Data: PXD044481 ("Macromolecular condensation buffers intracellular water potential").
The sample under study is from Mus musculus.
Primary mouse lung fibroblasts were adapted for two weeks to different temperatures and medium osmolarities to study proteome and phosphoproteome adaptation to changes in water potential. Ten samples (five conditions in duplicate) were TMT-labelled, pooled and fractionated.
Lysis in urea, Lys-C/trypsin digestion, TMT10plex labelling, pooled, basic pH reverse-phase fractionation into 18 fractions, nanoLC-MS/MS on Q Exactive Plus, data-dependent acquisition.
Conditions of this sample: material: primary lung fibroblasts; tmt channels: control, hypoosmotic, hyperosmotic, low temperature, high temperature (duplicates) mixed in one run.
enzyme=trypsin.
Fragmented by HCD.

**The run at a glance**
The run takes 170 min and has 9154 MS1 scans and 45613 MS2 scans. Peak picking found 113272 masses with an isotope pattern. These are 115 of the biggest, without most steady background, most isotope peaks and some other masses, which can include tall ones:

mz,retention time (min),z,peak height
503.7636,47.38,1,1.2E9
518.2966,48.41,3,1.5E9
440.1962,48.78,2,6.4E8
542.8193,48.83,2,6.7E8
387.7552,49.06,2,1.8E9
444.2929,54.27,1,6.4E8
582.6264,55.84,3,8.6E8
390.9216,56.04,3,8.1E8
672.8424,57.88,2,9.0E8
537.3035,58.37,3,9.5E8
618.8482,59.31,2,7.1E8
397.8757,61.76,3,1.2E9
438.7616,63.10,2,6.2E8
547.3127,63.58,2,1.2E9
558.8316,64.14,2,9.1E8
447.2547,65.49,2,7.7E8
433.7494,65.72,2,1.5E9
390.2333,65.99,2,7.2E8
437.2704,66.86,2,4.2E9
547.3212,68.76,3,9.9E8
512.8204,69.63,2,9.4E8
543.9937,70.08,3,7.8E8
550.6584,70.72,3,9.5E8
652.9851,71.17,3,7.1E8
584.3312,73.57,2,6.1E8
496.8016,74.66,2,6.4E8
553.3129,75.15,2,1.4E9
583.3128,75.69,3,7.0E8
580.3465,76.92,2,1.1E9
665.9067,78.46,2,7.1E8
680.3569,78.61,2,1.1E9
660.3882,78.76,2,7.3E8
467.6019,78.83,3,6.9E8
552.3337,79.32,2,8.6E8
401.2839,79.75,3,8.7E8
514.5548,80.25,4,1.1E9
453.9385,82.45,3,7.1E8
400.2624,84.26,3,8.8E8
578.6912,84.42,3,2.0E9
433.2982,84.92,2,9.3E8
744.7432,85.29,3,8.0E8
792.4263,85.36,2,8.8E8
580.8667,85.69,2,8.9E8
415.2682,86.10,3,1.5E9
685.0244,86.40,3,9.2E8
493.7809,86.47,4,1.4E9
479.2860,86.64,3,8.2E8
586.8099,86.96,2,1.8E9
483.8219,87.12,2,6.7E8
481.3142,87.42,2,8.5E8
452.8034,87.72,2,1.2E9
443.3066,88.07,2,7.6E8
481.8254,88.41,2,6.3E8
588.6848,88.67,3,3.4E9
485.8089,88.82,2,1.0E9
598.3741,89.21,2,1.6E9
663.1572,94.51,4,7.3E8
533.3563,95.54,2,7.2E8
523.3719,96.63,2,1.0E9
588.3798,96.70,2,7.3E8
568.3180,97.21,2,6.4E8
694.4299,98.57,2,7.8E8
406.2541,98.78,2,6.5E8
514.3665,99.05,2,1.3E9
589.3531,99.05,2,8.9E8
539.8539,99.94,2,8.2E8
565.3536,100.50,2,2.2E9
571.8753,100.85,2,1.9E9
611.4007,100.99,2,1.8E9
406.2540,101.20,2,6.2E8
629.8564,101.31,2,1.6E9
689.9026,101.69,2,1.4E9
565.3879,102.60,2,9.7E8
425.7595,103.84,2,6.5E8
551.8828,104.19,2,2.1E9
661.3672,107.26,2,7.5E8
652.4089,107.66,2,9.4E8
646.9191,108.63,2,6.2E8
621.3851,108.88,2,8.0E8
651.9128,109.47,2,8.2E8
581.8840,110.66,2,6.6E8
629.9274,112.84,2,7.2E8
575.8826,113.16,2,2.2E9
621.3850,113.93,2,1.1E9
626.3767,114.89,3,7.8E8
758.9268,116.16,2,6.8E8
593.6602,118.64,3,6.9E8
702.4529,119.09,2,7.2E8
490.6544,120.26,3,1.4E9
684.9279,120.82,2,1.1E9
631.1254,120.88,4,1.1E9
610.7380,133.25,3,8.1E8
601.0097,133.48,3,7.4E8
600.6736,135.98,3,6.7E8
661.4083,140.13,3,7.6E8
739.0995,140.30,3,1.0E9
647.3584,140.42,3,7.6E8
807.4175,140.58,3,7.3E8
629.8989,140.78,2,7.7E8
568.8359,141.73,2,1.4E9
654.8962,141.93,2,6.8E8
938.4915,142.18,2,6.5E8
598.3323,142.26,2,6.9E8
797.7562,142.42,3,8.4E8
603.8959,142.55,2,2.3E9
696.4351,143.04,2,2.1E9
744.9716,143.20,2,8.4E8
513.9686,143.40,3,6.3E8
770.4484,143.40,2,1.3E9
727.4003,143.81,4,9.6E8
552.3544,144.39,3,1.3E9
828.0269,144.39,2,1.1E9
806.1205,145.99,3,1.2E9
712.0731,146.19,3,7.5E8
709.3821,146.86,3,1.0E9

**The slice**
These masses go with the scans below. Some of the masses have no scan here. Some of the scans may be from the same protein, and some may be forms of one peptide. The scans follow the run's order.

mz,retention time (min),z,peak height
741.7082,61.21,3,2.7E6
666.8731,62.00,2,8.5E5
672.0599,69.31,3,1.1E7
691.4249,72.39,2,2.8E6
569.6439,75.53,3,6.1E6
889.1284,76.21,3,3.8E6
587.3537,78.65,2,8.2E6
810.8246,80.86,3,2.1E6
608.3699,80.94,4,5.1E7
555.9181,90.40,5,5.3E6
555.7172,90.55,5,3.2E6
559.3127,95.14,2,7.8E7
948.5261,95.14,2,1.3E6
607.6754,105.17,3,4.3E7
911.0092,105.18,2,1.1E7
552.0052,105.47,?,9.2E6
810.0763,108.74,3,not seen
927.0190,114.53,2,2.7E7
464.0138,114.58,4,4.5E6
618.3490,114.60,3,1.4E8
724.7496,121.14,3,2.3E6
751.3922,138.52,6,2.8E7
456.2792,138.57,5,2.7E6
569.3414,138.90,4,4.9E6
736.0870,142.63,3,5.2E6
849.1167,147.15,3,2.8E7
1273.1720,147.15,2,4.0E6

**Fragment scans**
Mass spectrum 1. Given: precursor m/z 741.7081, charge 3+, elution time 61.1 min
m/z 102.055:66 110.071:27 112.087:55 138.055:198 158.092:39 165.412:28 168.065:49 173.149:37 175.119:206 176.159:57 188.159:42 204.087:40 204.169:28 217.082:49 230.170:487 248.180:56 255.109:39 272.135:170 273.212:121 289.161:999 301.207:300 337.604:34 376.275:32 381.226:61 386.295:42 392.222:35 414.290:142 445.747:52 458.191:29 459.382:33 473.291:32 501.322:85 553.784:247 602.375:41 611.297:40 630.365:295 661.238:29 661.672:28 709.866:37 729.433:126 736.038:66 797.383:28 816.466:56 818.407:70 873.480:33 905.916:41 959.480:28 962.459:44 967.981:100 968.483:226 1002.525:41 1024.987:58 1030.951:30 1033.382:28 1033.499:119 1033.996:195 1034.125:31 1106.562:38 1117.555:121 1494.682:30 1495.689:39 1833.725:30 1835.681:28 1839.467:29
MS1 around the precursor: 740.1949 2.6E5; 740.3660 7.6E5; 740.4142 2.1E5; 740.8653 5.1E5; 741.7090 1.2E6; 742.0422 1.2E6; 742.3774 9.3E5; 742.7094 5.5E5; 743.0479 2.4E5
First choice: [+229.1629]-ALSEVSGEDSEEK[+229.1629]DNR (0.99)
From: Volume-regulated anion channel subunit LRRC8C (Lrrc8c, Q8R502)
Ions assigned: 175.119 is y1, 289.161 is y2, 381.226 is y4^2+, 445.747 is y5^2+, 1106.562 is y7, 553.784 is y7^2+, 611.297 is y8^2+, 1494.682 is y11, 797.383 is y12^2+, 301.207 is b1, 414.290 is b2, 501.322 is b3, 630.365 is b4, 729.433 is b5, 816.466 is b6, 873.480 is b7, 1002.525 is b8, 1117.555 is b9, 967.981 is b14^2+, 158.092 is y1-17, 272.135 is y2-17, 273.212 is a1, 386.295 is a2, 736.038 is parent-17^3+, 217.082 is int(SE), 473.291 is int(K[+229.1629]D), 102.055 is E immonium, 112.087 is R-17 immonium, 230.170 is intact tag, 968.483 is b14^2+ M+1, 1495.689 is y11 M+1

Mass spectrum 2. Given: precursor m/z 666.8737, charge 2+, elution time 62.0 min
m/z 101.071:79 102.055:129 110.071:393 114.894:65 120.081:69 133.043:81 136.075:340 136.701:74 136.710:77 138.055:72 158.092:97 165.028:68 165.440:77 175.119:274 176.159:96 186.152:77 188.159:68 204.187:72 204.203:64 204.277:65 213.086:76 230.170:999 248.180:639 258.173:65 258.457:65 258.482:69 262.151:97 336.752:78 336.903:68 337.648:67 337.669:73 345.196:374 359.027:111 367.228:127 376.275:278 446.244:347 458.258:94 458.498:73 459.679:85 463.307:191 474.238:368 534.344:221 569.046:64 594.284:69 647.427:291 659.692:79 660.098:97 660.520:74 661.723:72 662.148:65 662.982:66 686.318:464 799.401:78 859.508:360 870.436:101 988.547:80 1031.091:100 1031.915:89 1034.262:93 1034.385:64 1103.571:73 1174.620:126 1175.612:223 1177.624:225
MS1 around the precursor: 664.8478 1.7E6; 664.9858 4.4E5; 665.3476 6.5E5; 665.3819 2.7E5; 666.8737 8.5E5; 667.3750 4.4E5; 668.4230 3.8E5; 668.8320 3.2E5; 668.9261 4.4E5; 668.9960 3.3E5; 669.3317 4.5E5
First choice: [+229.1629]-DEPDIASK[+229.1629] (0.99)
From: Protein ITPRID2 (Itprid2, Q922B9)
Ions assigned: 376.275 is y1, 463.307 is y2, 534.344 is y3, 647.427 is y4, 859.508 is y6, 988.547 is y7, 345.196 is b1, 474.238 is b2, 686.318 is b4, 799.401 is b5, 870.436 is b6, 446.244 is a2, 102.055 is E immonium, 230.170 is intact tag

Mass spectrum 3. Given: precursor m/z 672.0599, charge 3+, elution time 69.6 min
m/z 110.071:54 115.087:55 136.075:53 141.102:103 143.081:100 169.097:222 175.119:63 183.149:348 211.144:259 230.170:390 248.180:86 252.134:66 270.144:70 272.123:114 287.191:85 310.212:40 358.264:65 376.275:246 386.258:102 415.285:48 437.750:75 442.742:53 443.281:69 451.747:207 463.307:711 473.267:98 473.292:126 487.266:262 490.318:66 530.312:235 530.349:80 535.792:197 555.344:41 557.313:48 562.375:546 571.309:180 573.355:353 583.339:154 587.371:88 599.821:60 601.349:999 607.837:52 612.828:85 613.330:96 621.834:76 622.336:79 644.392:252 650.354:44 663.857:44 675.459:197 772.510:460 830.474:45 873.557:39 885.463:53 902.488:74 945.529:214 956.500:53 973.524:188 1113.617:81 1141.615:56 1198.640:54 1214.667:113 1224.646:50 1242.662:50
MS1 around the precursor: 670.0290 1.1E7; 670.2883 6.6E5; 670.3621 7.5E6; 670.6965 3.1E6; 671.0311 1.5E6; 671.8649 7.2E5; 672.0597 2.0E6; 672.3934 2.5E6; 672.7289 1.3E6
First choice: [+229.1629]-REQTASAPATPLVSK[+229.1629] (0.99)
From: Cordon-bleu protein-like 1 (Cobll1, Q3UMF0)
Ions assigned: 376.275 is y1, 463.307 is y2, 562.375 is y3, 675.459 is y4, 772.510 is y5, 873.557 is y6, 902.488 is b6, 451.747 is b6^2+, 973.524 is b7, 487.266 is b7^2+, 535.792 is b8^2+, 1141.615 is b9, 571.309 is b9^2+, 1242.662 is b10, 621.834 is b10^2+, 358.264 is y1-18, 885.463 is b6-17, 442.742 is b6-18^2+, 956.500 is b7-17, 1224.646 is b10-18, 612.828 is b10-18^2+, 945.529 is a7, 1113.617 is a9, 1214.667 is a10, 141.102 is int(AP-28), 169.097 is int(AP), 183.149 is int(PL-28), 211.144 is int(PL), 252.134 is int(PAT-18), 270.144 is int(PAT), 310.212 is int(PLV), 230.170 is intact tag, 613.330 is b10-18^2+ M+1, 622.336 is b10^2+ M+1

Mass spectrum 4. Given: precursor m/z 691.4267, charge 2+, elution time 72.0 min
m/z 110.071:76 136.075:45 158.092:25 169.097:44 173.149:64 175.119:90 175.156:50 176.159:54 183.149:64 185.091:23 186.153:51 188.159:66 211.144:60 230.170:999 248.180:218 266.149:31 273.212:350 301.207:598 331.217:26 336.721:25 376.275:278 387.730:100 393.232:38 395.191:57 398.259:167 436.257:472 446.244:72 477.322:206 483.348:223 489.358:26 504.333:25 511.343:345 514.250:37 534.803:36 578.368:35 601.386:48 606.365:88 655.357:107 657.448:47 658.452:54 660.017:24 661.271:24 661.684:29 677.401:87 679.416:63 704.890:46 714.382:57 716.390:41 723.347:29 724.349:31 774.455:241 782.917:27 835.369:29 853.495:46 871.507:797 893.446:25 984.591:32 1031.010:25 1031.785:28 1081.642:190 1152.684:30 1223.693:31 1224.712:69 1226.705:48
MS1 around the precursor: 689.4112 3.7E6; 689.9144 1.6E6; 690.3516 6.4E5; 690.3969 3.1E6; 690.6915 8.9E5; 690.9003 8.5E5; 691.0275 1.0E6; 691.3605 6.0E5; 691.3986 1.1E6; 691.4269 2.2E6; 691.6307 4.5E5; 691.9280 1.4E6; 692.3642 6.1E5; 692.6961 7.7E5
First choice: [+229.1629]-APLPPAETK[+229.1629] (0.99)
From: Cordon-bleu protein-like 1 (Cobll1, Q3UMF0)
Ions assigned: 376.275 is y1, 477.322 is y2, 606.365 is y3, 677.401 is y4, 774.455 is y5, 387.730 is y5^2+, 871.507 is y6, 436.257 is y6^2+, 984.591 is y7, 1081.642 is y8, 301.207 is b1, 398.259 is b2, 511.343 is b3, 853.495 is y6-18, 273.212 is a1, 483.348 is a3, 169.097 is int(PA), 183.149 is int(PL-28), 211.144 is int(PL), 266.149 is int(PPA), 395.191 is int(PPAE), 230.170 is intact tag

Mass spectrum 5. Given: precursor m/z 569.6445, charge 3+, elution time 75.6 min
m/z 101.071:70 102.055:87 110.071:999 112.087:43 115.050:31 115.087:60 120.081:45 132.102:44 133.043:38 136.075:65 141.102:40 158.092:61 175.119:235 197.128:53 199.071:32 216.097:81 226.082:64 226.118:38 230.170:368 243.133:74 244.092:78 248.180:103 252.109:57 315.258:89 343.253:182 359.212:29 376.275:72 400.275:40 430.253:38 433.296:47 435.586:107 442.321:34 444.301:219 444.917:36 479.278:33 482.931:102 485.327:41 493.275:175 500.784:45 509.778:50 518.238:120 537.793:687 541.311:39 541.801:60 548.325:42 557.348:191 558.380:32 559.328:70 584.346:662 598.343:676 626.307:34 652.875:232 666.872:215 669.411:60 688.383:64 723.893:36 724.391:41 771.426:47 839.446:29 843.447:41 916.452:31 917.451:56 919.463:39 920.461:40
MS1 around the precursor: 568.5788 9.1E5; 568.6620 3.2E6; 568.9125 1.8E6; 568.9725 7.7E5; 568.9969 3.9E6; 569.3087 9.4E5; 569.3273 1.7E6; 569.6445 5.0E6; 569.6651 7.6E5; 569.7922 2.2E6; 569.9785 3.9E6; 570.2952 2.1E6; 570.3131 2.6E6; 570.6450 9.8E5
First choice: [+229.1629]-LTPQC[+57.0215]RPLHNEL (0.95)
From: N-sulfoglucosamine sulfohydrolase (Sgsh, Q9JHK6)
Ions assigned: 132.102 is y1, 343.253 is b1, 444.301 is b2, 669.411 is b4, 493.275 is b6^2+, 541.801 is b7^2+, 598.343 is b8^2+, 666.872 is b9^2+, 723.893 is b10^2+, 243.133 is y2-18, 315.258 is a1, 101.071 is Q immonium, 102.055 is E immonium, 110.071 is H immonium, 112.087 is R-17 immonium, 133.043 is C(cam) immonium, 230.170 is intact tag, 724.391 is b10^2+ M+1

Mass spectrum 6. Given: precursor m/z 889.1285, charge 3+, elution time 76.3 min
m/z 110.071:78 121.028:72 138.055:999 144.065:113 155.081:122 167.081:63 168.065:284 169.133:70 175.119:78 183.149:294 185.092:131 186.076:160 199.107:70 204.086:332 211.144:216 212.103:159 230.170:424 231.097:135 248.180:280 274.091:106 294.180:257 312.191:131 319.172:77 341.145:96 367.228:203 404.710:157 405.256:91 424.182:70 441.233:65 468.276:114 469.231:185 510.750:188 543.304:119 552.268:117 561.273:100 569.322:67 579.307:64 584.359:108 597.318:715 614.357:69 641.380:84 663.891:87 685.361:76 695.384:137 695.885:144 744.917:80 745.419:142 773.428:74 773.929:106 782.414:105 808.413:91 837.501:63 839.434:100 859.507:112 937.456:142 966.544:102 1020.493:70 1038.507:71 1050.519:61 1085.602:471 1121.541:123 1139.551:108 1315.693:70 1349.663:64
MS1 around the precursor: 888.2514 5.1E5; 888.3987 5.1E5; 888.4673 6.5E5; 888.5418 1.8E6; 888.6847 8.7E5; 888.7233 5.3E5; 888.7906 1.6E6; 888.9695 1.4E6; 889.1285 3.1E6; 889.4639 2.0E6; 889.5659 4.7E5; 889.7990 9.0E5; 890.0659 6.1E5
First choice: unassigned

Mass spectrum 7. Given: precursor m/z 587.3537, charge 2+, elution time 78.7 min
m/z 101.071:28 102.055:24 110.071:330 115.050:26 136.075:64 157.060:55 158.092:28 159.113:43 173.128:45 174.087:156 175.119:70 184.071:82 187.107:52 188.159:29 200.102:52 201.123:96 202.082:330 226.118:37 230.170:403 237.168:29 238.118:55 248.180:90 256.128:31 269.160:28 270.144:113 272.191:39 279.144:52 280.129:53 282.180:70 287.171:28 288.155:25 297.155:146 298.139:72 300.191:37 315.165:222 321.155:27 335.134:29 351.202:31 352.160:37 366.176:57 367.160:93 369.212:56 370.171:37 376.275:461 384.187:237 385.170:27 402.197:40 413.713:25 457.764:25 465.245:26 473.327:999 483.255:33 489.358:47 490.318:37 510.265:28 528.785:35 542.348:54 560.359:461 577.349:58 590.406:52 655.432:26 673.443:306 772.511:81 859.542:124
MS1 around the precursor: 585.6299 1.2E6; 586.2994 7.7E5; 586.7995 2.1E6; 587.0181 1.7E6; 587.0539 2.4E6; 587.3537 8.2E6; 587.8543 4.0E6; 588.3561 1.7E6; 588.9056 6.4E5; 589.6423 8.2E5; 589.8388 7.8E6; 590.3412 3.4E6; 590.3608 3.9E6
First choice: NSLSVLSPK[+229.1629] (0.99)
From: Volume-regulated anion channel subunit LRRC8C (Lrrc8c, Q8R502)
Ions assigned: 376.275 is y1, 473.327 is y2, 560.359 is y3, 673.443 is y4, 772.511 is y5, 859.542 is y6, 202.082 is b2, 315.165 is b3, 402.197 is b4, 542.348 is y3-18, 655.432 is y4-18, 184.071 is b2-18, 297.155 is b3-18, 298.139 is b3-17, 384.187 is b4-18, 385.170 is b4-17, 483.255 is b5-18, 174.087 is a2, 287.171 is a3, 159.113 is int(SV-28), 173.128 is int(SL-28), 187.107 is int(SV), 201.123 is int(SL), 270.144 is int(SLS-18), 282.180 is int(LSV-18), 288.155 is int(SLS), 300.191 is int(LSV), 230.170 is intact tag

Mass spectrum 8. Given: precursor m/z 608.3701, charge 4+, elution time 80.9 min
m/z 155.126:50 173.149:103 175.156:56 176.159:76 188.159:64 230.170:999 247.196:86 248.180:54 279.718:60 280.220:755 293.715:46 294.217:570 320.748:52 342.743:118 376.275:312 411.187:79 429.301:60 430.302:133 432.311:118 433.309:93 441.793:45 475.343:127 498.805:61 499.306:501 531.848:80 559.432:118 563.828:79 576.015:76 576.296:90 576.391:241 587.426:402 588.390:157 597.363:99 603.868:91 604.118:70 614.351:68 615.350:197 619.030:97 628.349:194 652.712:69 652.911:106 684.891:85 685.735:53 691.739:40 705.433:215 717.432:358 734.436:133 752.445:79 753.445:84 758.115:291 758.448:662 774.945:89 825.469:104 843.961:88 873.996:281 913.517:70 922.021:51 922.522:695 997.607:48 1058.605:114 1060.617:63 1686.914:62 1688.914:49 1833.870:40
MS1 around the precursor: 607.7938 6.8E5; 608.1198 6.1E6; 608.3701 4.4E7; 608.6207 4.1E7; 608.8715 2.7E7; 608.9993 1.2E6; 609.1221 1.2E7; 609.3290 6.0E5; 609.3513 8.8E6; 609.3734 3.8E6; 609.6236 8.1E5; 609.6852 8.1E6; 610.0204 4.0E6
First choice: [+229.1629]-K[+229.1629]PPTDEELK[+229.1629]ETVK[+229.1629] (0.99)
From: Protein DEK (Dek, Q7TNV0)
Ions assigned: 376.275 is y1, 475.343 is y2, 576.391 is y3, 705.433 is y4, 531.848 is y5^2+, 588.390 is y6^2+, 652.911 is y7^2+, 717.432 is y8^2+, 774.945 is y9^2+, 825.469 is y10^2+, 873.996 is y11^2+, 922.522 is y12^2+, 615.350 is y12^3+, 587.426 is b1, 294.217 is b1^2+, 342.743 is b2^2+, 441.793 is b4^2+, 997.607 is b5, 499.306 is b5^2+, 563.828 is b6^2+, 628.349 is b7^2+, 684.891 is b8^2+, 576.015 is b9^3+, 619.030 is b10^3+, 652.712 is b11^3+, 685.735 is b12^3+, 913.517 is y12-18^2+, 559.432 is a1, 603.868 is parent-18^4+, 604.118 is parent-17^4+, 411.187 is int(PPTD), 230.170 is intact tag

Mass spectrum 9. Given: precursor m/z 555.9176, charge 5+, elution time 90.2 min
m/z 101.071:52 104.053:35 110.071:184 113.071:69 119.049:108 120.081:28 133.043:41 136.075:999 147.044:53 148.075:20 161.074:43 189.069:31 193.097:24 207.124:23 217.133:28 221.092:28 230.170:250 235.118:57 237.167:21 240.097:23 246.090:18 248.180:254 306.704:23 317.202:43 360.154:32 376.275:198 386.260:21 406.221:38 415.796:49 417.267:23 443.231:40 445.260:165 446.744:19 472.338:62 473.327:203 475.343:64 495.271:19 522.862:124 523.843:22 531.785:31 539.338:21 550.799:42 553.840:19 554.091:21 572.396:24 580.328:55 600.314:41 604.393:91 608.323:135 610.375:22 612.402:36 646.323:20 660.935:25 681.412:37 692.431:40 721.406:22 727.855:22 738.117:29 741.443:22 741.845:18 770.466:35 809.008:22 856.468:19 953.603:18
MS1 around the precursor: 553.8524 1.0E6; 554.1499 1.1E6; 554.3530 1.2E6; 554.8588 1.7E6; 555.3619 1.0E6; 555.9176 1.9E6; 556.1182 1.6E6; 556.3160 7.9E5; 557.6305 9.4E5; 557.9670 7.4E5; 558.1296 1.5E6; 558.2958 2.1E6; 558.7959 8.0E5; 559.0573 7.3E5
First choice: [+229.1629]-YGMNPHQTPAQLYTLK[+229.1629]PK[+229.1629] selected as M+1 (0.90)
From: Bifunctional purine biosynthesis protein ATIC (Atic, Q9CWJ9)
Ions assigned: 376.275 is y1, 473.327 is y2, 237.167 is y2^2+, 415.796 is y3^2+, 472.338 is y4^2+, 522.862 is y5^2+, 604.393 is y6^2+, 660.935 is y7^2+, 809.008 is y10^2+, 727.855 is b11^2+, 161.074 is int(GM-28), 189.069 is int(GM), 207.124 is int(PH-28), 235.118 is int(PH), 246.090 is int(MN), 572.396 is int(TLK[+229.1629]), 101.071 is Q immonium, 104.053 is M immonium, 110.071 is H immonium, 136.075 is Y immonium, 230.170 is intact tag

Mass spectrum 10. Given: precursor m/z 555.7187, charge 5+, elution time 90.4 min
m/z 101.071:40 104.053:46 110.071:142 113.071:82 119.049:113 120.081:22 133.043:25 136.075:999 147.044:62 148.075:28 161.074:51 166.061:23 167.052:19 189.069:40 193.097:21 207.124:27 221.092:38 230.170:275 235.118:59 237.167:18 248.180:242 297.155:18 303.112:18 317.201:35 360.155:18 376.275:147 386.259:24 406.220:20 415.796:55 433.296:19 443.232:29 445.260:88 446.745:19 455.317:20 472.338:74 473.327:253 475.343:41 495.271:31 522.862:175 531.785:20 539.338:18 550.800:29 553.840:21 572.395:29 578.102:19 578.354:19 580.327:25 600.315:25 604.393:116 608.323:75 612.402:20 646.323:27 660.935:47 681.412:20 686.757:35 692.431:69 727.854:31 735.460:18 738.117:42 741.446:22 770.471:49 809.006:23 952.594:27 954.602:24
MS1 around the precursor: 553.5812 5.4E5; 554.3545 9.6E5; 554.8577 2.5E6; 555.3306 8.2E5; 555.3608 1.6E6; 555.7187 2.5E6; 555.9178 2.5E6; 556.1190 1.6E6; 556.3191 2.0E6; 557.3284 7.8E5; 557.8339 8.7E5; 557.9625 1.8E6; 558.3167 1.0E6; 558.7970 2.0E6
First choice: [+229.1629]-YGMNPHQTPAQLYTLK[+229.1629]PK[+229.1629] (0.90)
From: Bifunctional purine biosynthesis protein ATIC (Atic, Q9CWJ9)
Ions assigned: 376.275 is y1, 473.327 is y2, 237.167 is y2^2+, 415.796 is y3^2+, 472.338 is y4^2+, 522.862 is y5^2+, 604.393 is y6^2+, 660.935 is y7^2+, 809.006 is y10^2+, 727.854 is b11^2+, 455.317 is y2-18, 161.074 is int(GM-28), 189.069 is int(GM), 207.124 is int(PH-28), 235.118 is int(PH), 297.155 is int(PAQ), 303.112 is int(GMN), 572.395 is int(TLK[+229.1629]), 735.460 is int(YTLK[+229.1629]), 101.071 is Q immonium, 104.053 is M immonium, 110.071 is H immonium, 136.075 is Y immonium, 230.170 is intact tag

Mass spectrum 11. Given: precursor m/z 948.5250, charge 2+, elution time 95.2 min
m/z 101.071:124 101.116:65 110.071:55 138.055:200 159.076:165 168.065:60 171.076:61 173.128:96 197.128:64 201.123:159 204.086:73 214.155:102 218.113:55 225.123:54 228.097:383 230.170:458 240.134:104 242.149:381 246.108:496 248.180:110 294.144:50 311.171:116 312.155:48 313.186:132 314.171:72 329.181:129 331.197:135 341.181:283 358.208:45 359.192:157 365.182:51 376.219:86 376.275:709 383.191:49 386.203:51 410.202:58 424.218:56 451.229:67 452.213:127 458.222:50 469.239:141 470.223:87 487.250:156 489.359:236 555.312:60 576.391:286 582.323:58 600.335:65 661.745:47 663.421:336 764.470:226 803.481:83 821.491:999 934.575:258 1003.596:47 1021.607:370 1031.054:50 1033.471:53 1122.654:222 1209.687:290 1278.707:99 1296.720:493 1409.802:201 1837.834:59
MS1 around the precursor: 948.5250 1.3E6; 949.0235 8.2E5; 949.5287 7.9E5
First choice: TGSLQLSSTSIGTSSLK[+229.1629] (0.99)
From: Cordon-bleu protein-like 1 (Cobll1, Q3UMF0)
Ions assigned: 376.275 is y1, 489.359 is y2, 576.391 is y3, 663.421 is y4, 764.470 is y5, 821.491 is y6, 934.575 is y7, 1021.607 is y8, 1122.654 is y9, 1209.687 is y10, 1296.720 is y11, 1409.802 is y12, 159.076 is b2, 246.108 is b3, 359.192 is b4, 487.250 is b5, 600.335 is b6, 803.481 is y6-18, 1003.596 is y8-18, 1278.707 is y11-18, 228.097 is b3-18, 341.181 is b4-18, 469.239 is b5-18, 470.223 is b5-17, 582.323 is b6-18, 218.113 is a3, 331.197 is a4, 173.128 is int(SL-28), 201.123 is int(SL), 214.155 is int(LQ-28), 242.149 is int(LQ), 311.171 is int(SLQ-18), 329.181 is int(SLQ), 386.203 is int(GSLQ), 101.071 is Q immonium, 230.170 is intact tag

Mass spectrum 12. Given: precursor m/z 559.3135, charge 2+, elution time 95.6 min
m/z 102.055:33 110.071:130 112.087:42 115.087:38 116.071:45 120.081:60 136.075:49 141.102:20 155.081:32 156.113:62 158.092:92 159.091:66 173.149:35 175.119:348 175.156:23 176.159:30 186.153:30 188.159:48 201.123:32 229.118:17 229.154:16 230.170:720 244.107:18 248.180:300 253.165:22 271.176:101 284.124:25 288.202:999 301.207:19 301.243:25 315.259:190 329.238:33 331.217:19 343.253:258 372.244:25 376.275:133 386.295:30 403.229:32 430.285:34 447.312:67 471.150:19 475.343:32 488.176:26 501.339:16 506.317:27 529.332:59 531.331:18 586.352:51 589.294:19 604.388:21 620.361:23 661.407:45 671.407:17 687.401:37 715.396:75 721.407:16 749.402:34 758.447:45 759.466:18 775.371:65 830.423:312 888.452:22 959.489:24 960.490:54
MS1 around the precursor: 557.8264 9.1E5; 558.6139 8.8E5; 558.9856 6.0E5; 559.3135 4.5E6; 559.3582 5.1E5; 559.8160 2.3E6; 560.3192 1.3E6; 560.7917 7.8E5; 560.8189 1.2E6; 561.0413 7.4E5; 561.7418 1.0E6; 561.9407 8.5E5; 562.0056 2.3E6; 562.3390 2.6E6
First choice: [+229.1629]-IWGEDLR (0.99)
From: Nicotinamide phosphoribosyltransferase (Nampt, Q99KQ4)
Ions assigned: 175.119 is y1, 288.202 is y2, 403.229 is y3, 589.294 is y5, 775.371 is y6, 343.253 is b1, 529.332 is b2, 586.352 is b3, 715.396 is b4, 830.423 is b5, 158.092 is y1-17, 271.176 is y2-17, 315.259 is a1, 501.339 is a2, 687.401 is a4, 201.123 is int(DL-28), 229.118 is int(DL), 244.107 is int(WG), 488.176 is int(WGED), 102.055 is E immonium, 112.087 is R-17 immonium, 159.091 is W immonium, 230.170 is intact tag

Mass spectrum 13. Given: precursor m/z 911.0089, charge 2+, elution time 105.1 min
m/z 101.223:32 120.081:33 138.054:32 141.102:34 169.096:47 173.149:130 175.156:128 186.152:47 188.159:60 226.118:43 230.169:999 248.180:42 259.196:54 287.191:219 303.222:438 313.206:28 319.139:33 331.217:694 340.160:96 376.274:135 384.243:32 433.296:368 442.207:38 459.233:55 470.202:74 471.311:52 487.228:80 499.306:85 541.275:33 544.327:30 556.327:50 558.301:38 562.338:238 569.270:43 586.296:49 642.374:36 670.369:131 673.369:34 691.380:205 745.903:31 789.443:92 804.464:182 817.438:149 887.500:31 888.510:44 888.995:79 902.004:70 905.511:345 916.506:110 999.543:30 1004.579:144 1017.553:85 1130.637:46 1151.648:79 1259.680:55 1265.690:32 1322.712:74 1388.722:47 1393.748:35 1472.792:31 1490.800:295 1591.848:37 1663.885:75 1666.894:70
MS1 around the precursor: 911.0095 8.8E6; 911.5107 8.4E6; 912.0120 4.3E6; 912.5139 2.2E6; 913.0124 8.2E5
First choice: [+229.1629]-TPAGNFVTLEEGK[+229.1629] (0.99)
From: Nicotinamide phosphoribosyltransferase (Nampt, Q99KQ4)
Ions assigned: 376.274 is y1, 433.296 is y2, 562.338 is y3, 691.380 is y4, 804.464 is y5, 905.511 is y6, 1004.579 is y7, 1151.648 is y8, 1265.690 is y9, 1322.712 is y10, 1393.748 is y11, 1490.800 is y12, 745.903 is y12^2+, 331.217 is b1, 499.306 is b3, 556.327 is b4, 670.369 is b5, 817.438 is b6, 916.506 is b7, 1017.553 is b8, 1130.637 is b9, 1259.680 is b10, 1388.722 is b11, 544.327 is y3-18, 673.369 is y4-18, 887.500 is y6-18, 1472.792 is y12-18, 999.543 is b8-18, 303.222 is a1, 471.311 is a3, 642.374 is a5, 789.443 is a6, 888.510 is a7, 902.004 is parent-18^2+, 141.102 is int(PA-28), 169.096 is int(PA), 226.118 is int(PAG), 319.139 is int(GNF), 340.160 is int(PAGN), 487.228 is int(PAGNF), 586.296 is int(PAGNFV), 120.081 is F immonium, 230.169 is intact tag

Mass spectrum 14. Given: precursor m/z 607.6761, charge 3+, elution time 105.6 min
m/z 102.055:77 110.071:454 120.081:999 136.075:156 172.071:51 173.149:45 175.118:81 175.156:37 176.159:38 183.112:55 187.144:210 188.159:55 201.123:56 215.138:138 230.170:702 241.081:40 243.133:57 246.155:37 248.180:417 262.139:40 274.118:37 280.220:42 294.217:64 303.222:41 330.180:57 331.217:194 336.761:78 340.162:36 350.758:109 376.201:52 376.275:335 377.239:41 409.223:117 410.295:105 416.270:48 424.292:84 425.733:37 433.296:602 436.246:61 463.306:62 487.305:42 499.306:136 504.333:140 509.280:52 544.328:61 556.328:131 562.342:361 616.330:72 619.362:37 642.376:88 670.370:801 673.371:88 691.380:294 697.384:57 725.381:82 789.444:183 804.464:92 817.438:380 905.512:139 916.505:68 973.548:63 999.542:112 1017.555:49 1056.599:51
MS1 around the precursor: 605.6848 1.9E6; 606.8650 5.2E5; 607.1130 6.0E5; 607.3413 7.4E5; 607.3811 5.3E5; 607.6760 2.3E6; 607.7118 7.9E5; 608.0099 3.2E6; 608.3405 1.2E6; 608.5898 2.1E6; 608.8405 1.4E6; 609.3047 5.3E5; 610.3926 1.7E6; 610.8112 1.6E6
Same neutral mass as scan 13, at another charge and at about the same time. Recurring here: scan 13's b7, b8, y1, y2, y3, y4, y5 and y6.
First choice: [+229.1629]-TPAGNFVTLEEGK[+229.1629] (0.99)
From: Nicotinamide phosphoribosyltransferase (Nampt, Q99KQ4)
Ions assigned: 376.275 is y1, 433.296 is y2, 562.342 is y3, 691.380 is y4, 804.464 is y5, 905.512 is y6, 697.384 is y11^2+, 331.217 is b1, 499.306 is b3, 556.328 is b4, 670.370 is b5, 817.438 is b6, 916.505 is b7, 1017.555 is b8, 416.270 is y2-17, 544.328 is y3-18, 673.371 is y4-18, 999.542 is b8-18, 303.222 is a1, 642.376 is a5, 789.444 is a6, 172.071 is int(GN), 183.112 is int(VT-18), 187.144 is int(TL-28), 201.123 is int(VT), 215.138 is int(TL), 243.133 is int(LE), 340.162 is int(PAGN), 102.055 is E immonium, 120.081 is F immonium, 230.170 is intact tag

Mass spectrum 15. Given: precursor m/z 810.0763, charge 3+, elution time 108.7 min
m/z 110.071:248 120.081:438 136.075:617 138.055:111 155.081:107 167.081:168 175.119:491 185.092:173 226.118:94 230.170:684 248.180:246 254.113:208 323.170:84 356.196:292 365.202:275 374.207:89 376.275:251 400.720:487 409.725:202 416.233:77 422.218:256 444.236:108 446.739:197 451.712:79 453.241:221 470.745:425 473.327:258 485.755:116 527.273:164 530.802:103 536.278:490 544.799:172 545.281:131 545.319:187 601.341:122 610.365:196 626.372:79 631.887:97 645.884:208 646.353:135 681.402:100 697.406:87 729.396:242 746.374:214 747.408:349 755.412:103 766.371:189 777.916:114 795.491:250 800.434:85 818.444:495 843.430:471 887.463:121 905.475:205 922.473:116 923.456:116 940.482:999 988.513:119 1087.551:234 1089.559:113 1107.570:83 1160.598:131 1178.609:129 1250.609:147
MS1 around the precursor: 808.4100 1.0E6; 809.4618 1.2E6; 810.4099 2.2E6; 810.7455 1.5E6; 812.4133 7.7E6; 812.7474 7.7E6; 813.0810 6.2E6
First choice: [+229.1629]-SLDTTASTTAYFPPGATLNDR (0.99)
From: DnaJ homolog subfamily C member 10 (Dnajc10, Q9DC23)
Ions assigned: 175.119 is y1, 746.374 is y7, 843.430 is y8, 422.218 is y8^2+, 940.482 is y9, 470.745 is y9^2+, 1087.551 is y10, 1250.609 is y11, 646.353 is b4, 747.408 is b5, 818.444 is b6, 905.475 is b7, 1107.570 is b9, 1178.609 is b10, 922.473 is y9-18, 923.456 is y9-17, 729.396 is b5-18, 800.434 is b6-18, 887.463 is b7-18, 988.513 is b8-18, 1089.559 is b9-18, 1160.598 is b10-18, 155.081 is int(PG), 226.118 is int(PGA), 323.170 is int(PPGA), 120.081 is F immonium, 136.075 is Y immonium, 230.170 is intact tag

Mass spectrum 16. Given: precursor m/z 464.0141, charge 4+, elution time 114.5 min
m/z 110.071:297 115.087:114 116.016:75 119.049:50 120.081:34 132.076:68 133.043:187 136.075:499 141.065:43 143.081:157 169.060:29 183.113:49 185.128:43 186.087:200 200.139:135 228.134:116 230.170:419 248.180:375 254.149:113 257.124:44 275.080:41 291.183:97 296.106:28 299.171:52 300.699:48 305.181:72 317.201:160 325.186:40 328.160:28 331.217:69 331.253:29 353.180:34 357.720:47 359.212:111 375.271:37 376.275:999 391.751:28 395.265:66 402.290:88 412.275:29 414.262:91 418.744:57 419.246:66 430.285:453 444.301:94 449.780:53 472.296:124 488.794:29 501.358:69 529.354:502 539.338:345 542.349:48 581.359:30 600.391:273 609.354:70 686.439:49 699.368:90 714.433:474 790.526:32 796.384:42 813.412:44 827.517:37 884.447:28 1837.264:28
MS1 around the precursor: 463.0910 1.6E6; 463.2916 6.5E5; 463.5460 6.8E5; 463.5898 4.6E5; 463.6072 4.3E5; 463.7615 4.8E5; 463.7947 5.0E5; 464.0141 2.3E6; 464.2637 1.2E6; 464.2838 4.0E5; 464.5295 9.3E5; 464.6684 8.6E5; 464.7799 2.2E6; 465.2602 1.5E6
First choice: [+229.1629]-SLVANLAAANC[+57.0215]YK[+229.1629] (0.99)
From: Adenosine kinase (Adk, P55264)
Ions assigned: 376.275 is y1, 539.338 is y2, 699.368 is y3, 813.412 is y4, 884.447 is y5, 317.201 is b1, 430.285 is b2, 529.354 is b3, 600.391 is b4, 714.433 is b5, 827.517 is b6, 796.384 is y4-17, 412.275 is b2-18, 402.290 is a2, 501.358 is a3, 686.439 is a5, 115.087 is int(AA-28), 143.081 is int(AA), 185.128 is int(LA), 186.087 is int(AN), 200.139 is int(NL-28), 228.134 is int(NL), 257.124 is int(AAN), 275.080 is int(NC[+57.0215]), 299.171 is int(ANL), 328.160 is int(AAAN), 133.043 is C(cam) immonium, 136.075 is Y immonium, 230.170 is intact tag

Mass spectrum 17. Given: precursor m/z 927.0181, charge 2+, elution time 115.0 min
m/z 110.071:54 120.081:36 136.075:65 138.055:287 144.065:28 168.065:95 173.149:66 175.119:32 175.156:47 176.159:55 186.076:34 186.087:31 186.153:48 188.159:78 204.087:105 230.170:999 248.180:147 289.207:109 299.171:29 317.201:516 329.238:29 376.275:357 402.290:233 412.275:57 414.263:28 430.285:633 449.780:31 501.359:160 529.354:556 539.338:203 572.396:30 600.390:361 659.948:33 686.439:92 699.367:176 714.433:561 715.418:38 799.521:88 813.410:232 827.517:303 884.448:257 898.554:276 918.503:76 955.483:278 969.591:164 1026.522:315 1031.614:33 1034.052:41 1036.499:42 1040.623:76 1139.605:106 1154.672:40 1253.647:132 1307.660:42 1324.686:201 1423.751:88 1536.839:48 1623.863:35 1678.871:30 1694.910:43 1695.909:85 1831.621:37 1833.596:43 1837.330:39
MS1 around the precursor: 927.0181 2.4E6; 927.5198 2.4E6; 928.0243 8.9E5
The same neutral mass as scan 16, in a different charge state and at about the same time. Shared peaks include scan 16's b4, b5, b6, y1, y2, y3, y4 and y5.
First choice: [+229.1629]-SLVANLAAANC[+57.0215]YK[+229.1629] (0.99)
From: Adenosine kinase (Adk, P55264)
Ions assigned: 376.275 is y1, 539.338 is y2, 699.367 is y3, 813.410 is y4, 884.448 is y5, 955.483 is y6, 1026.522 is y7, 1139.605 is y8, 1253.647 is y9, 1324.686 is y10, 1423.751 is y11, 1536.839 is y12, 317.201 is b1, 430.285 is b2, 529.354 is b3, 600.390 is b4, 714.433 is b5, 827.517 is b6, 898.554 is b7, 969.591 is b8, 1040.623 is b9, 1154.672 is b10, 1307.660 is y10-17, 412.275 is b2-18, 289.207 is a1, 402.290 is a2, 501.359 is a3, 572.396 is a4, 686.439 is a5, 799.521 is a6, 918.503 is parent-17^2+, 186.087 is int(AN), 299.171 is int(ANL), 136.075 is Y immonium, 230.170 is intact tag

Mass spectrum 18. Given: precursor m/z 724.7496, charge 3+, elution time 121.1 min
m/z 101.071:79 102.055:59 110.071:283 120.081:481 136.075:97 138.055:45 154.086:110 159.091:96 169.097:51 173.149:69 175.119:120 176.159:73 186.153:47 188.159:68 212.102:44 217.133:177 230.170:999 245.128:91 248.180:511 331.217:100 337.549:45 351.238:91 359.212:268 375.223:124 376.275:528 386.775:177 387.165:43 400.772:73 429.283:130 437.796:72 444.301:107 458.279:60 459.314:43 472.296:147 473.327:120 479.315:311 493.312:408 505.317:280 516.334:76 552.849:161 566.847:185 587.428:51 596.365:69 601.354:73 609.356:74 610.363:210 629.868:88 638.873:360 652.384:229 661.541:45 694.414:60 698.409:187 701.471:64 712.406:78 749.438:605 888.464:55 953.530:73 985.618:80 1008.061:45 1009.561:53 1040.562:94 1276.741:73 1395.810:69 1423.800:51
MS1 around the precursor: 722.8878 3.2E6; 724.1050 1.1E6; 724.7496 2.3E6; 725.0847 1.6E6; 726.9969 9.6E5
First choice: [+229.1629]-K[+229.1629]NVGQFSGFPFEK[+229.1629] (0.99)
From: Protein DEK (Dek, Q7TNV0)
Ions assigned: 376.275 is y1, 505.317 is y2, 652.384 is y3, 749.438 is y4, 375.223 is y4^2+, 953.530 is y6, 1040.562 is y7, 587.428 is b1, 701.471 is b2, 351.238 is b2^2+, 400.772 is b3^2+, 429.283 is b4^2+, 985.618 is b5, 493.312 is b5^2+, 566.847 is b6^2+, 610.363 is b7^2+, 1276.741 is b8, 638.873 is b8^2+, 1423.800 is b9, 712.406 is b9^2+, 601.354 is b7-18^2+, 629.868 is b8-18^2+, 1395.810 is a9, 217.133 is int(FP-28), 245.128 is int(FP), 101.071 is Q immonium, 102.055 is E immonium, 120.081 is F immonium, 230.170 is intact tag

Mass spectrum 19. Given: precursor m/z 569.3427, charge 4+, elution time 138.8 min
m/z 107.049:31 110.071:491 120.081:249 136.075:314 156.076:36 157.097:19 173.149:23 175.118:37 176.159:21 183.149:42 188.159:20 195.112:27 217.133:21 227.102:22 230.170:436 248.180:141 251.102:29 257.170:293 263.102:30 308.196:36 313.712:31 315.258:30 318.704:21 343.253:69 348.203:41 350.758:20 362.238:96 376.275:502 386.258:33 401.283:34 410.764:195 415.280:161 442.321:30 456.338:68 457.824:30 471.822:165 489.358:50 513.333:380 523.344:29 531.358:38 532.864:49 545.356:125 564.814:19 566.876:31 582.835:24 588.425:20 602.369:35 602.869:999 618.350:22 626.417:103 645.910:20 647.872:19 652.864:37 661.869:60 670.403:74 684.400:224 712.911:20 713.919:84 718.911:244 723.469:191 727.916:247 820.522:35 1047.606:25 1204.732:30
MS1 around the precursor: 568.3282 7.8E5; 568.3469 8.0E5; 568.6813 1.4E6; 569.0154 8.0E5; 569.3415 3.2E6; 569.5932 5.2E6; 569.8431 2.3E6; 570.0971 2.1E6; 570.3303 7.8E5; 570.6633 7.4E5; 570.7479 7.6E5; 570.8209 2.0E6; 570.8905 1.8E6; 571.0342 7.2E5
First choice: [+229.1629]-LK[+229.1629]ELFDYSPPLHK[+229.1629] (0.99)
From: Bcl-2-associated transcription factor 1 (Bclaf1, Q8K019)
Ions assigned: 376.275 is y1, 513.333 is y2, 257.170 is y2^2+, 626.417 is y3, 313.712 is y3^2+, 723.469 is y4, 362.238 is y4^2+, 820.522 is y5, 410.764 is y5^2+, 343.253 is b1, 350.758 is b2^2+, 415.280 is b3^2+, 471.822 is b4^2+, 545.356 is b5^2+, 1204.732 is b6, 602.869 is b6^2+, 684.400 is b7^2+, 727.916 is b8^2+, 718.911 is b8-18^2+, 315.258 is a1, 195.112 is int(PP), 251.102 is int(YS), 263.102 is int(FD), 308.196 is int(PPL), 348.203 is int(PLH), 110.071 is H immonium, 120.081 is F immonium, 136.075 is Y immonium, 230.170 is intact tag

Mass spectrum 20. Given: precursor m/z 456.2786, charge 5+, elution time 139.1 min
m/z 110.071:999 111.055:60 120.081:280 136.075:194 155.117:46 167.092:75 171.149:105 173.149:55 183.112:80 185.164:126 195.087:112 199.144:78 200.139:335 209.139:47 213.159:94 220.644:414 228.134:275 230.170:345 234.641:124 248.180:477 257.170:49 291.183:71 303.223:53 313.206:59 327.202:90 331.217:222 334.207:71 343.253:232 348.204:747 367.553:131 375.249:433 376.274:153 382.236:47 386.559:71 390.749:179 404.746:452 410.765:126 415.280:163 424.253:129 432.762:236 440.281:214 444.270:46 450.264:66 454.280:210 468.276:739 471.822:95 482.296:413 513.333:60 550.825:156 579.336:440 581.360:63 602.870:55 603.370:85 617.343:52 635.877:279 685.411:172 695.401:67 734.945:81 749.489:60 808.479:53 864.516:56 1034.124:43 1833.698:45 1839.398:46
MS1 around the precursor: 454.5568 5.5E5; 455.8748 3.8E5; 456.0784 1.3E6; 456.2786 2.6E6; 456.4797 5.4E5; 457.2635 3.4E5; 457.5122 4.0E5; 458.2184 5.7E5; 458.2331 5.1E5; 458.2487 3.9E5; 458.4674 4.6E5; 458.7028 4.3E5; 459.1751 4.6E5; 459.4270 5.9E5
First choice: [+229.1629]-LK[+229.1629]ELFDYSPPLHK[+229.1629] selected as M+3 (0.80) or other (0.20)
From: Bcl-2-associated transcription factor 1 (Bclaf1, Q8K019), if the peptide is right
Ions assigned: 376.274 is y1, 513.333 is y2, 257.170 is y2^2+, 410.765 is y5^2+, 454.280 is y6^2+, 343.253 is b1, 415.280 is b3^2+, 471.822 is b4^2+, 602.870 is b6^2+, 348.204 is int(PLH), 110.071 is H immonium, 120.081 is F immonium, 136.075 is Y immonium, 230.170 is intact tag, 603.370 is b6^2+ M+1

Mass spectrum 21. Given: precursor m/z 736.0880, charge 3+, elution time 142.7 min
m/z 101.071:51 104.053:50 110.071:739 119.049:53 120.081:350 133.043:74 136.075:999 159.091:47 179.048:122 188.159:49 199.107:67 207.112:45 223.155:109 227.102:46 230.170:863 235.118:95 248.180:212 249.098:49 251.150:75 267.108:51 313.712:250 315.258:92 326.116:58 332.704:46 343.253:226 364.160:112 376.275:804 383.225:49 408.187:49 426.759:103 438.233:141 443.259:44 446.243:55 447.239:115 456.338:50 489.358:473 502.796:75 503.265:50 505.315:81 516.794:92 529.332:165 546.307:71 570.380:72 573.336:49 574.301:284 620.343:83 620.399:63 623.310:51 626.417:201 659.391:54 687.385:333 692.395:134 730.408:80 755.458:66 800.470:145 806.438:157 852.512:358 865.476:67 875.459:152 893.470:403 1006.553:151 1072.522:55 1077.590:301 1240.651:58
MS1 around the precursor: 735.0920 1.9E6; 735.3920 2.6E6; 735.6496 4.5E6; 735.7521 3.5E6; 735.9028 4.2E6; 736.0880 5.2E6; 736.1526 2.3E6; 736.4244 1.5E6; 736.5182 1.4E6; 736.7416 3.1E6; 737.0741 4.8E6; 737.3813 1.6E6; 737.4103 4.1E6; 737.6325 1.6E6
First choice: [+229.1629]-LWYNSIAYIPEHIK[+229.1629] selected as M+1 (0.99)
From: Volume-regulated anion channel subunit LRRC8C (Lrrc8c, Q8R502)
Ions assigned: 376.275 is y1, 489.358 is y2, 626.417 is y3, 313.712 is y3^2+, 755.458 is y4, 852.512 is y5, 426.759 is y5^2+, 343.253 is b1, 529.332 is b2, 692.395 is b3, 806.438 is b4, 893.470 is b5, 1006.553 is b6, 1077.590 is b7, 1240.651 is b8, 875.459 is b5-18, 315.258 is a1, 865.476 is a5, 199.107 is int(PE-28), 223.155 is int(HI-28), 227.102 is int(PE), 249.098 is int(EH-18), 251.150 is int(HI), 267.108 is int(EH), 364.160 is int(PEH), 110.071 is H immonium, 136.075 is Y immonium, 159.091 is W immonium, 230.170 is intact tag

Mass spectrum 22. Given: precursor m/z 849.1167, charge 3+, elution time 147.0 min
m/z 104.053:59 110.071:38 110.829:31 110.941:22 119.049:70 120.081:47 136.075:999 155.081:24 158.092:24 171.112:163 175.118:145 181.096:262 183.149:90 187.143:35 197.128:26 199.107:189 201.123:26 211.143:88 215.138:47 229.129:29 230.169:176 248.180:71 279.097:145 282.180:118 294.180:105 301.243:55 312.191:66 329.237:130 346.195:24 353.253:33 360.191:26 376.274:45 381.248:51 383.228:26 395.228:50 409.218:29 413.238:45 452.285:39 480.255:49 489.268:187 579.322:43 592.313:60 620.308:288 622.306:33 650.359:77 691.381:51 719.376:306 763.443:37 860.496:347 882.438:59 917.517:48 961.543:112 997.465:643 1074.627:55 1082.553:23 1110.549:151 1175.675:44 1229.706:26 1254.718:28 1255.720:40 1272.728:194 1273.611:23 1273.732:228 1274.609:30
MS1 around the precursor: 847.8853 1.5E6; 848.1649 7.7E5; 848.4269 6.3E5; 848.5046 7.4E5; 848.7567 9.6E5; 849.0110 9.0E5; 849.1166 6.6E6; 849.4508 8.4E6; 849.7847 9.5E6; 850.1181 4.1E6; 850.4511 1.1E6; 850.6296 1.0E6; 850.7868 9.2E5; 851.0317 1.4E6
First choice: [+229.1629]-VC[+57.0215]MVYDLYPTLTPLAVAYAR (0.99)
From: Bifunctional purine biosynthesis protein ATIC (Atic, Q9CWJ9)
Ions assigned: 175.118 is y1, 409.218 is y3, 480.255 is y4, 579.322 is y5, 650.359 is y6, 763.443 is y7, 860.496 is y8, 961.543 is y9, 1074.627 is y10, 1175.675 is y11, 1272.728 is y12, 329.237 is b1, 489.268 is b2, 620.308 is b3, 719.376 is b4, 882.438 is b5, 997.465 is b6, 1110.549 is b7, 1273.611 is b8, 158.092 is y1-17, 229.129 is y2-17, 1254.718 is y12-18, 301.243 is a1, 592.313 is a3, 691.381 is a4, 1082.553 is a7, 171.112 is int(AV), 181.096 is int(PT-18), 183.149 is int(PL-28), 187.143 is int(TL-28), 197.128 is int(TL-18), 199.107 is int(PT), 211.143 is int(PL), 215.138 is int(TL), 279.097 is int(YD), 282.180 is int(PLA), 294.180 is int(PTL-18), 312.191 is int(PTL), 381.248 is int(PLAV), 383.228 is int(TPLA), 413.238 is int(PTLT), 452.285 is int(PLAVA), 104.053 is M immonium, 136.075 is Y immonium, 230.169 is intact tag, 1255.720 is y12-18 M+1, 1273.732 is y12 M+1, 1274.609 is b8 M+1

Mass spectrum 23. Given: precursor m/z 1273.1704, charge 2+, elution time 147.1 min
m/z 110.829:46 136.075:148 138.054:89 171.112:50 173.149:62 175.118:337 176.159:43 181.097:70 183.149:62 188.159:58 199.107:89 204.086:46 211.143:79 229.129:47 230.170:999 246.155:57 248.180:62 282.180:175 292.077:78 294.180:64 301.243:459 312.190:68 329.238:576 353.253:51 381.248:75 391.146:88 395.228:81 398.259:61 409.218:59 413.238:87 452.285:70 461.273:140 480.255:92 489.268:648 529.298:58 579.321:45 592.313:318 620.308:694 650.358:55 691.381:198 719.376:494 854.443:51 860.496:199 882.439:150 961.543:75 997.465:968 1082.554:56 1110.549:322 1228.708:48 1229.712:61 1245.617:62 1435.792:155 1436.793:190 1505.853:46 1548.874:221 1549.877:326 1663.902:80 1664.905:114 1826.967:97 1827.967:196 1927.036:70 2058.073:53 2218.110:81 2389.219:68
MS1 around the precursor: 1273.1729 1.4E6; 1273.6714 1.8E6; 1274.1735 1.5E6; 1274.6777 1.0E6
Same neutral mass as scan 22, at another charge and at about the same time. The peaks in common include that scan's b7, y1, y3, y4, y5, y6, y8 and y9.
First choice: [+229.1629]-VC[+57.0215]MVYDLYPTLTPLAVAYAR (0.99)
From: Bifunctional purine biosynthesis protein ATIC (Atic, Q9CWJ9)
Ions assigned: 175.118 is y1, 246.155 is y2, 409.218 is y3, 480.255 is y4, 579.321 is y5, 650.358 is y6, 860.496 is y8, 961.543 is y9, 1435.792 is y13, 1548.874 is y14, 1663.902 is y15, 1826.967 is y16, 329.238 is b1, 489.268 is b2, 620.308 is b3, 719.376 is b4, 882.439 is b5, 997.465 is b6, 1110.549 is b7, 229.129 is y2-17, 301.243 is a1, 461.273 is a2, 592.313 is a3, 691.381 is a4, 854.443 is a5, 1082.554 is a7, 171.112 is int(AV), 181.097 is int(PT-18), 183.149 is int(PL-28), 199.107 is int(PT), 211.143 is int(PL), 282.180 is int(PLA), 292.077 is int(C[+57.0215]M), 294.180 is int(PTL-18), 312.190 is int(PTL), 381.248 is int(PLAV), 391.146 is int(C[+57.0215]MV), 413.238 is int(PTLT), 452.285 is int(PLAVA), 136.075 is Y immonium, 230.170 is intact tag, 1436.793 is y13 M+1, 1549.877 is y14 M+1, 1664.905 is y15 M+1, 1827.967 is y16 M+1

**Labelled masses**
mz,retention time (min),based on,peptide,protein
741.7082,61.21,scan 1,[+229.1629]-ALSEVSGEDSEEK[+229.1629]DNR,Lrrc8c
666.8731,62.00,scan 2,[+229.1629]-DEPDIASK[+229.1629],Itprid2
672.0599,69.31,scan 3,[+229.1629]-REQTASAPATPLVSK[+229.1629],Cobll1
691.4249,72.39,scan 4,[+229.1629]-APLPPAETK[+229.1629],Cobll1
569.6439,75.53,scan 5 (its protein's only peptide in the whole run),[+229.1629]-LTPQC[+57.0215]RPLHNEL,Sgsh (rests on one peptide)
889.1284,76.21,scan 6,not assigned,-
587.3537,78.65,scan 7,NSLSVLSPK[+229.1629],Lrrc8c
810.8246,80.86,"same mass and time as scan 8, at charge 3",[+229.1629]-K[+229.1629]PPTDEELK[+229.1629]ETVK[+229.1629],Dek
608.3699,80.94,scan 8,[+229.1629]-K[+229.1629]PPTDEELK[+229.1629]ETVK[+229.1629],Dek
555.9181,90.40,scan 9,[+229.1629]-YGMNPHQTPAQLYTLK[+229.1629]PK[+229.1629] selected as M+1,Atic
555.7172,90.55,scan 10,[+229.1629]-YGMNPHQTPAQLYTLK[+229.1629]PK[+229.1629],Atic
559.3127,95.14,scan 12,[+229.1629]-IWGEDLR,Nampt
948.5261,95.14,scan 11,TGSLQLSSTSIGTSSLK[+229.1629],Cobll1
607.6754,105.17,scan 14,[+229.1629]-TPAGNFVTLEEGK[+229.1629],Nampt
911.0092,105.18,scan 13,[+229.1629]-TPAGNFVTLEEGK[+229.1629],Nampt
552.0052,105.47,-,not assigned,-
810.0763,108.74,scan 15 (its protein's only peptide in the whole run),[+229.1629]-SLDTTASTTAYFPPGATLNDR,Dnajc10 (rests on one peptide)
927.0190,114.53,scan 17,[+229.1629]-SLVANLAAANC[+57.0215]YK[+229.1629],Adk
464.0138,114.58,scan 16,[+229.1629]-SLVANLAAANC[+57.0215]YK[+229.1629],Adk
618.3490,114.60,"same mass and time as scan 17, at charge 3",[+229.1629]-SLVANLAAANC[+57.0215]YK[+229.1629],Adk
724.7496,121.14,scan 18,[+229.1629]-K[+229.1629]NVGQFSGFPFEK[+229.1629],Dek
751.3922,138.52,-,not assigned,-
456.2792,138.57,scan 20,[+229.1629]-LK[+229.1629]ELFDYSPPLHK[+229.1629] selected as M+3 (uncertain),"Bclaf1, if the peptide is right"
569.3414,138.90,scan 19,[+229.1629]-LK[+229.1629]ELFDYSPPLHK[+229.1629],Bclaf1
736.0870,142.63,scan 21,[+229.1629]-LWYNSIAYIPEHIK[+229.1629] selected as M+1,Lrrc8c
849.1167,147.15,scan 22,[+229.1629]-VC[+57.0215]MVYDLYPTLTPLAVAYAR,Atic
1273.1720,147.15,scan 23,[+229.1629]-VC[+57.0215]MVYDLYPTLTPLAVAYAR,Atic

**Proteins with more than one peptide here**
- Scans 1, 7 and 21: 3 peptides of Volume-regulated anion channel subunit LRRC8C (Lrrc8c, Q8R502). These scans cover residues 174-189, 644-657 and 739-747 of its 803 residues.
- Scans 3, 4 and 11: 3 peptides of Cordon-bleu protein-like 1 (Cobll1, Q3UMF0). These scans cover residues 65-73, 295-309 and 382-398 of its 1273 residues.
- Scans 8 and 18: 2 peptides of Protein DEK (Dek, Q7TNV0). These scans cover residues 129-141 and 323-335 of its 380 residues.
- Scans 9, 10, 22 and 23: 2 peptides of Bifunctional purine biosynthesis protein ATIC (Atic, Q9CWJ9). These scans cover residues 208-225 and 286-305 of its 592 residues.
- Scans 12, 13 and 14: 2 peptides of Nicotinamide phosphoribosyltransferase (Nampt, Q99KQ4). These scans cover residues 290-296 and 435-447 of its 491 residues.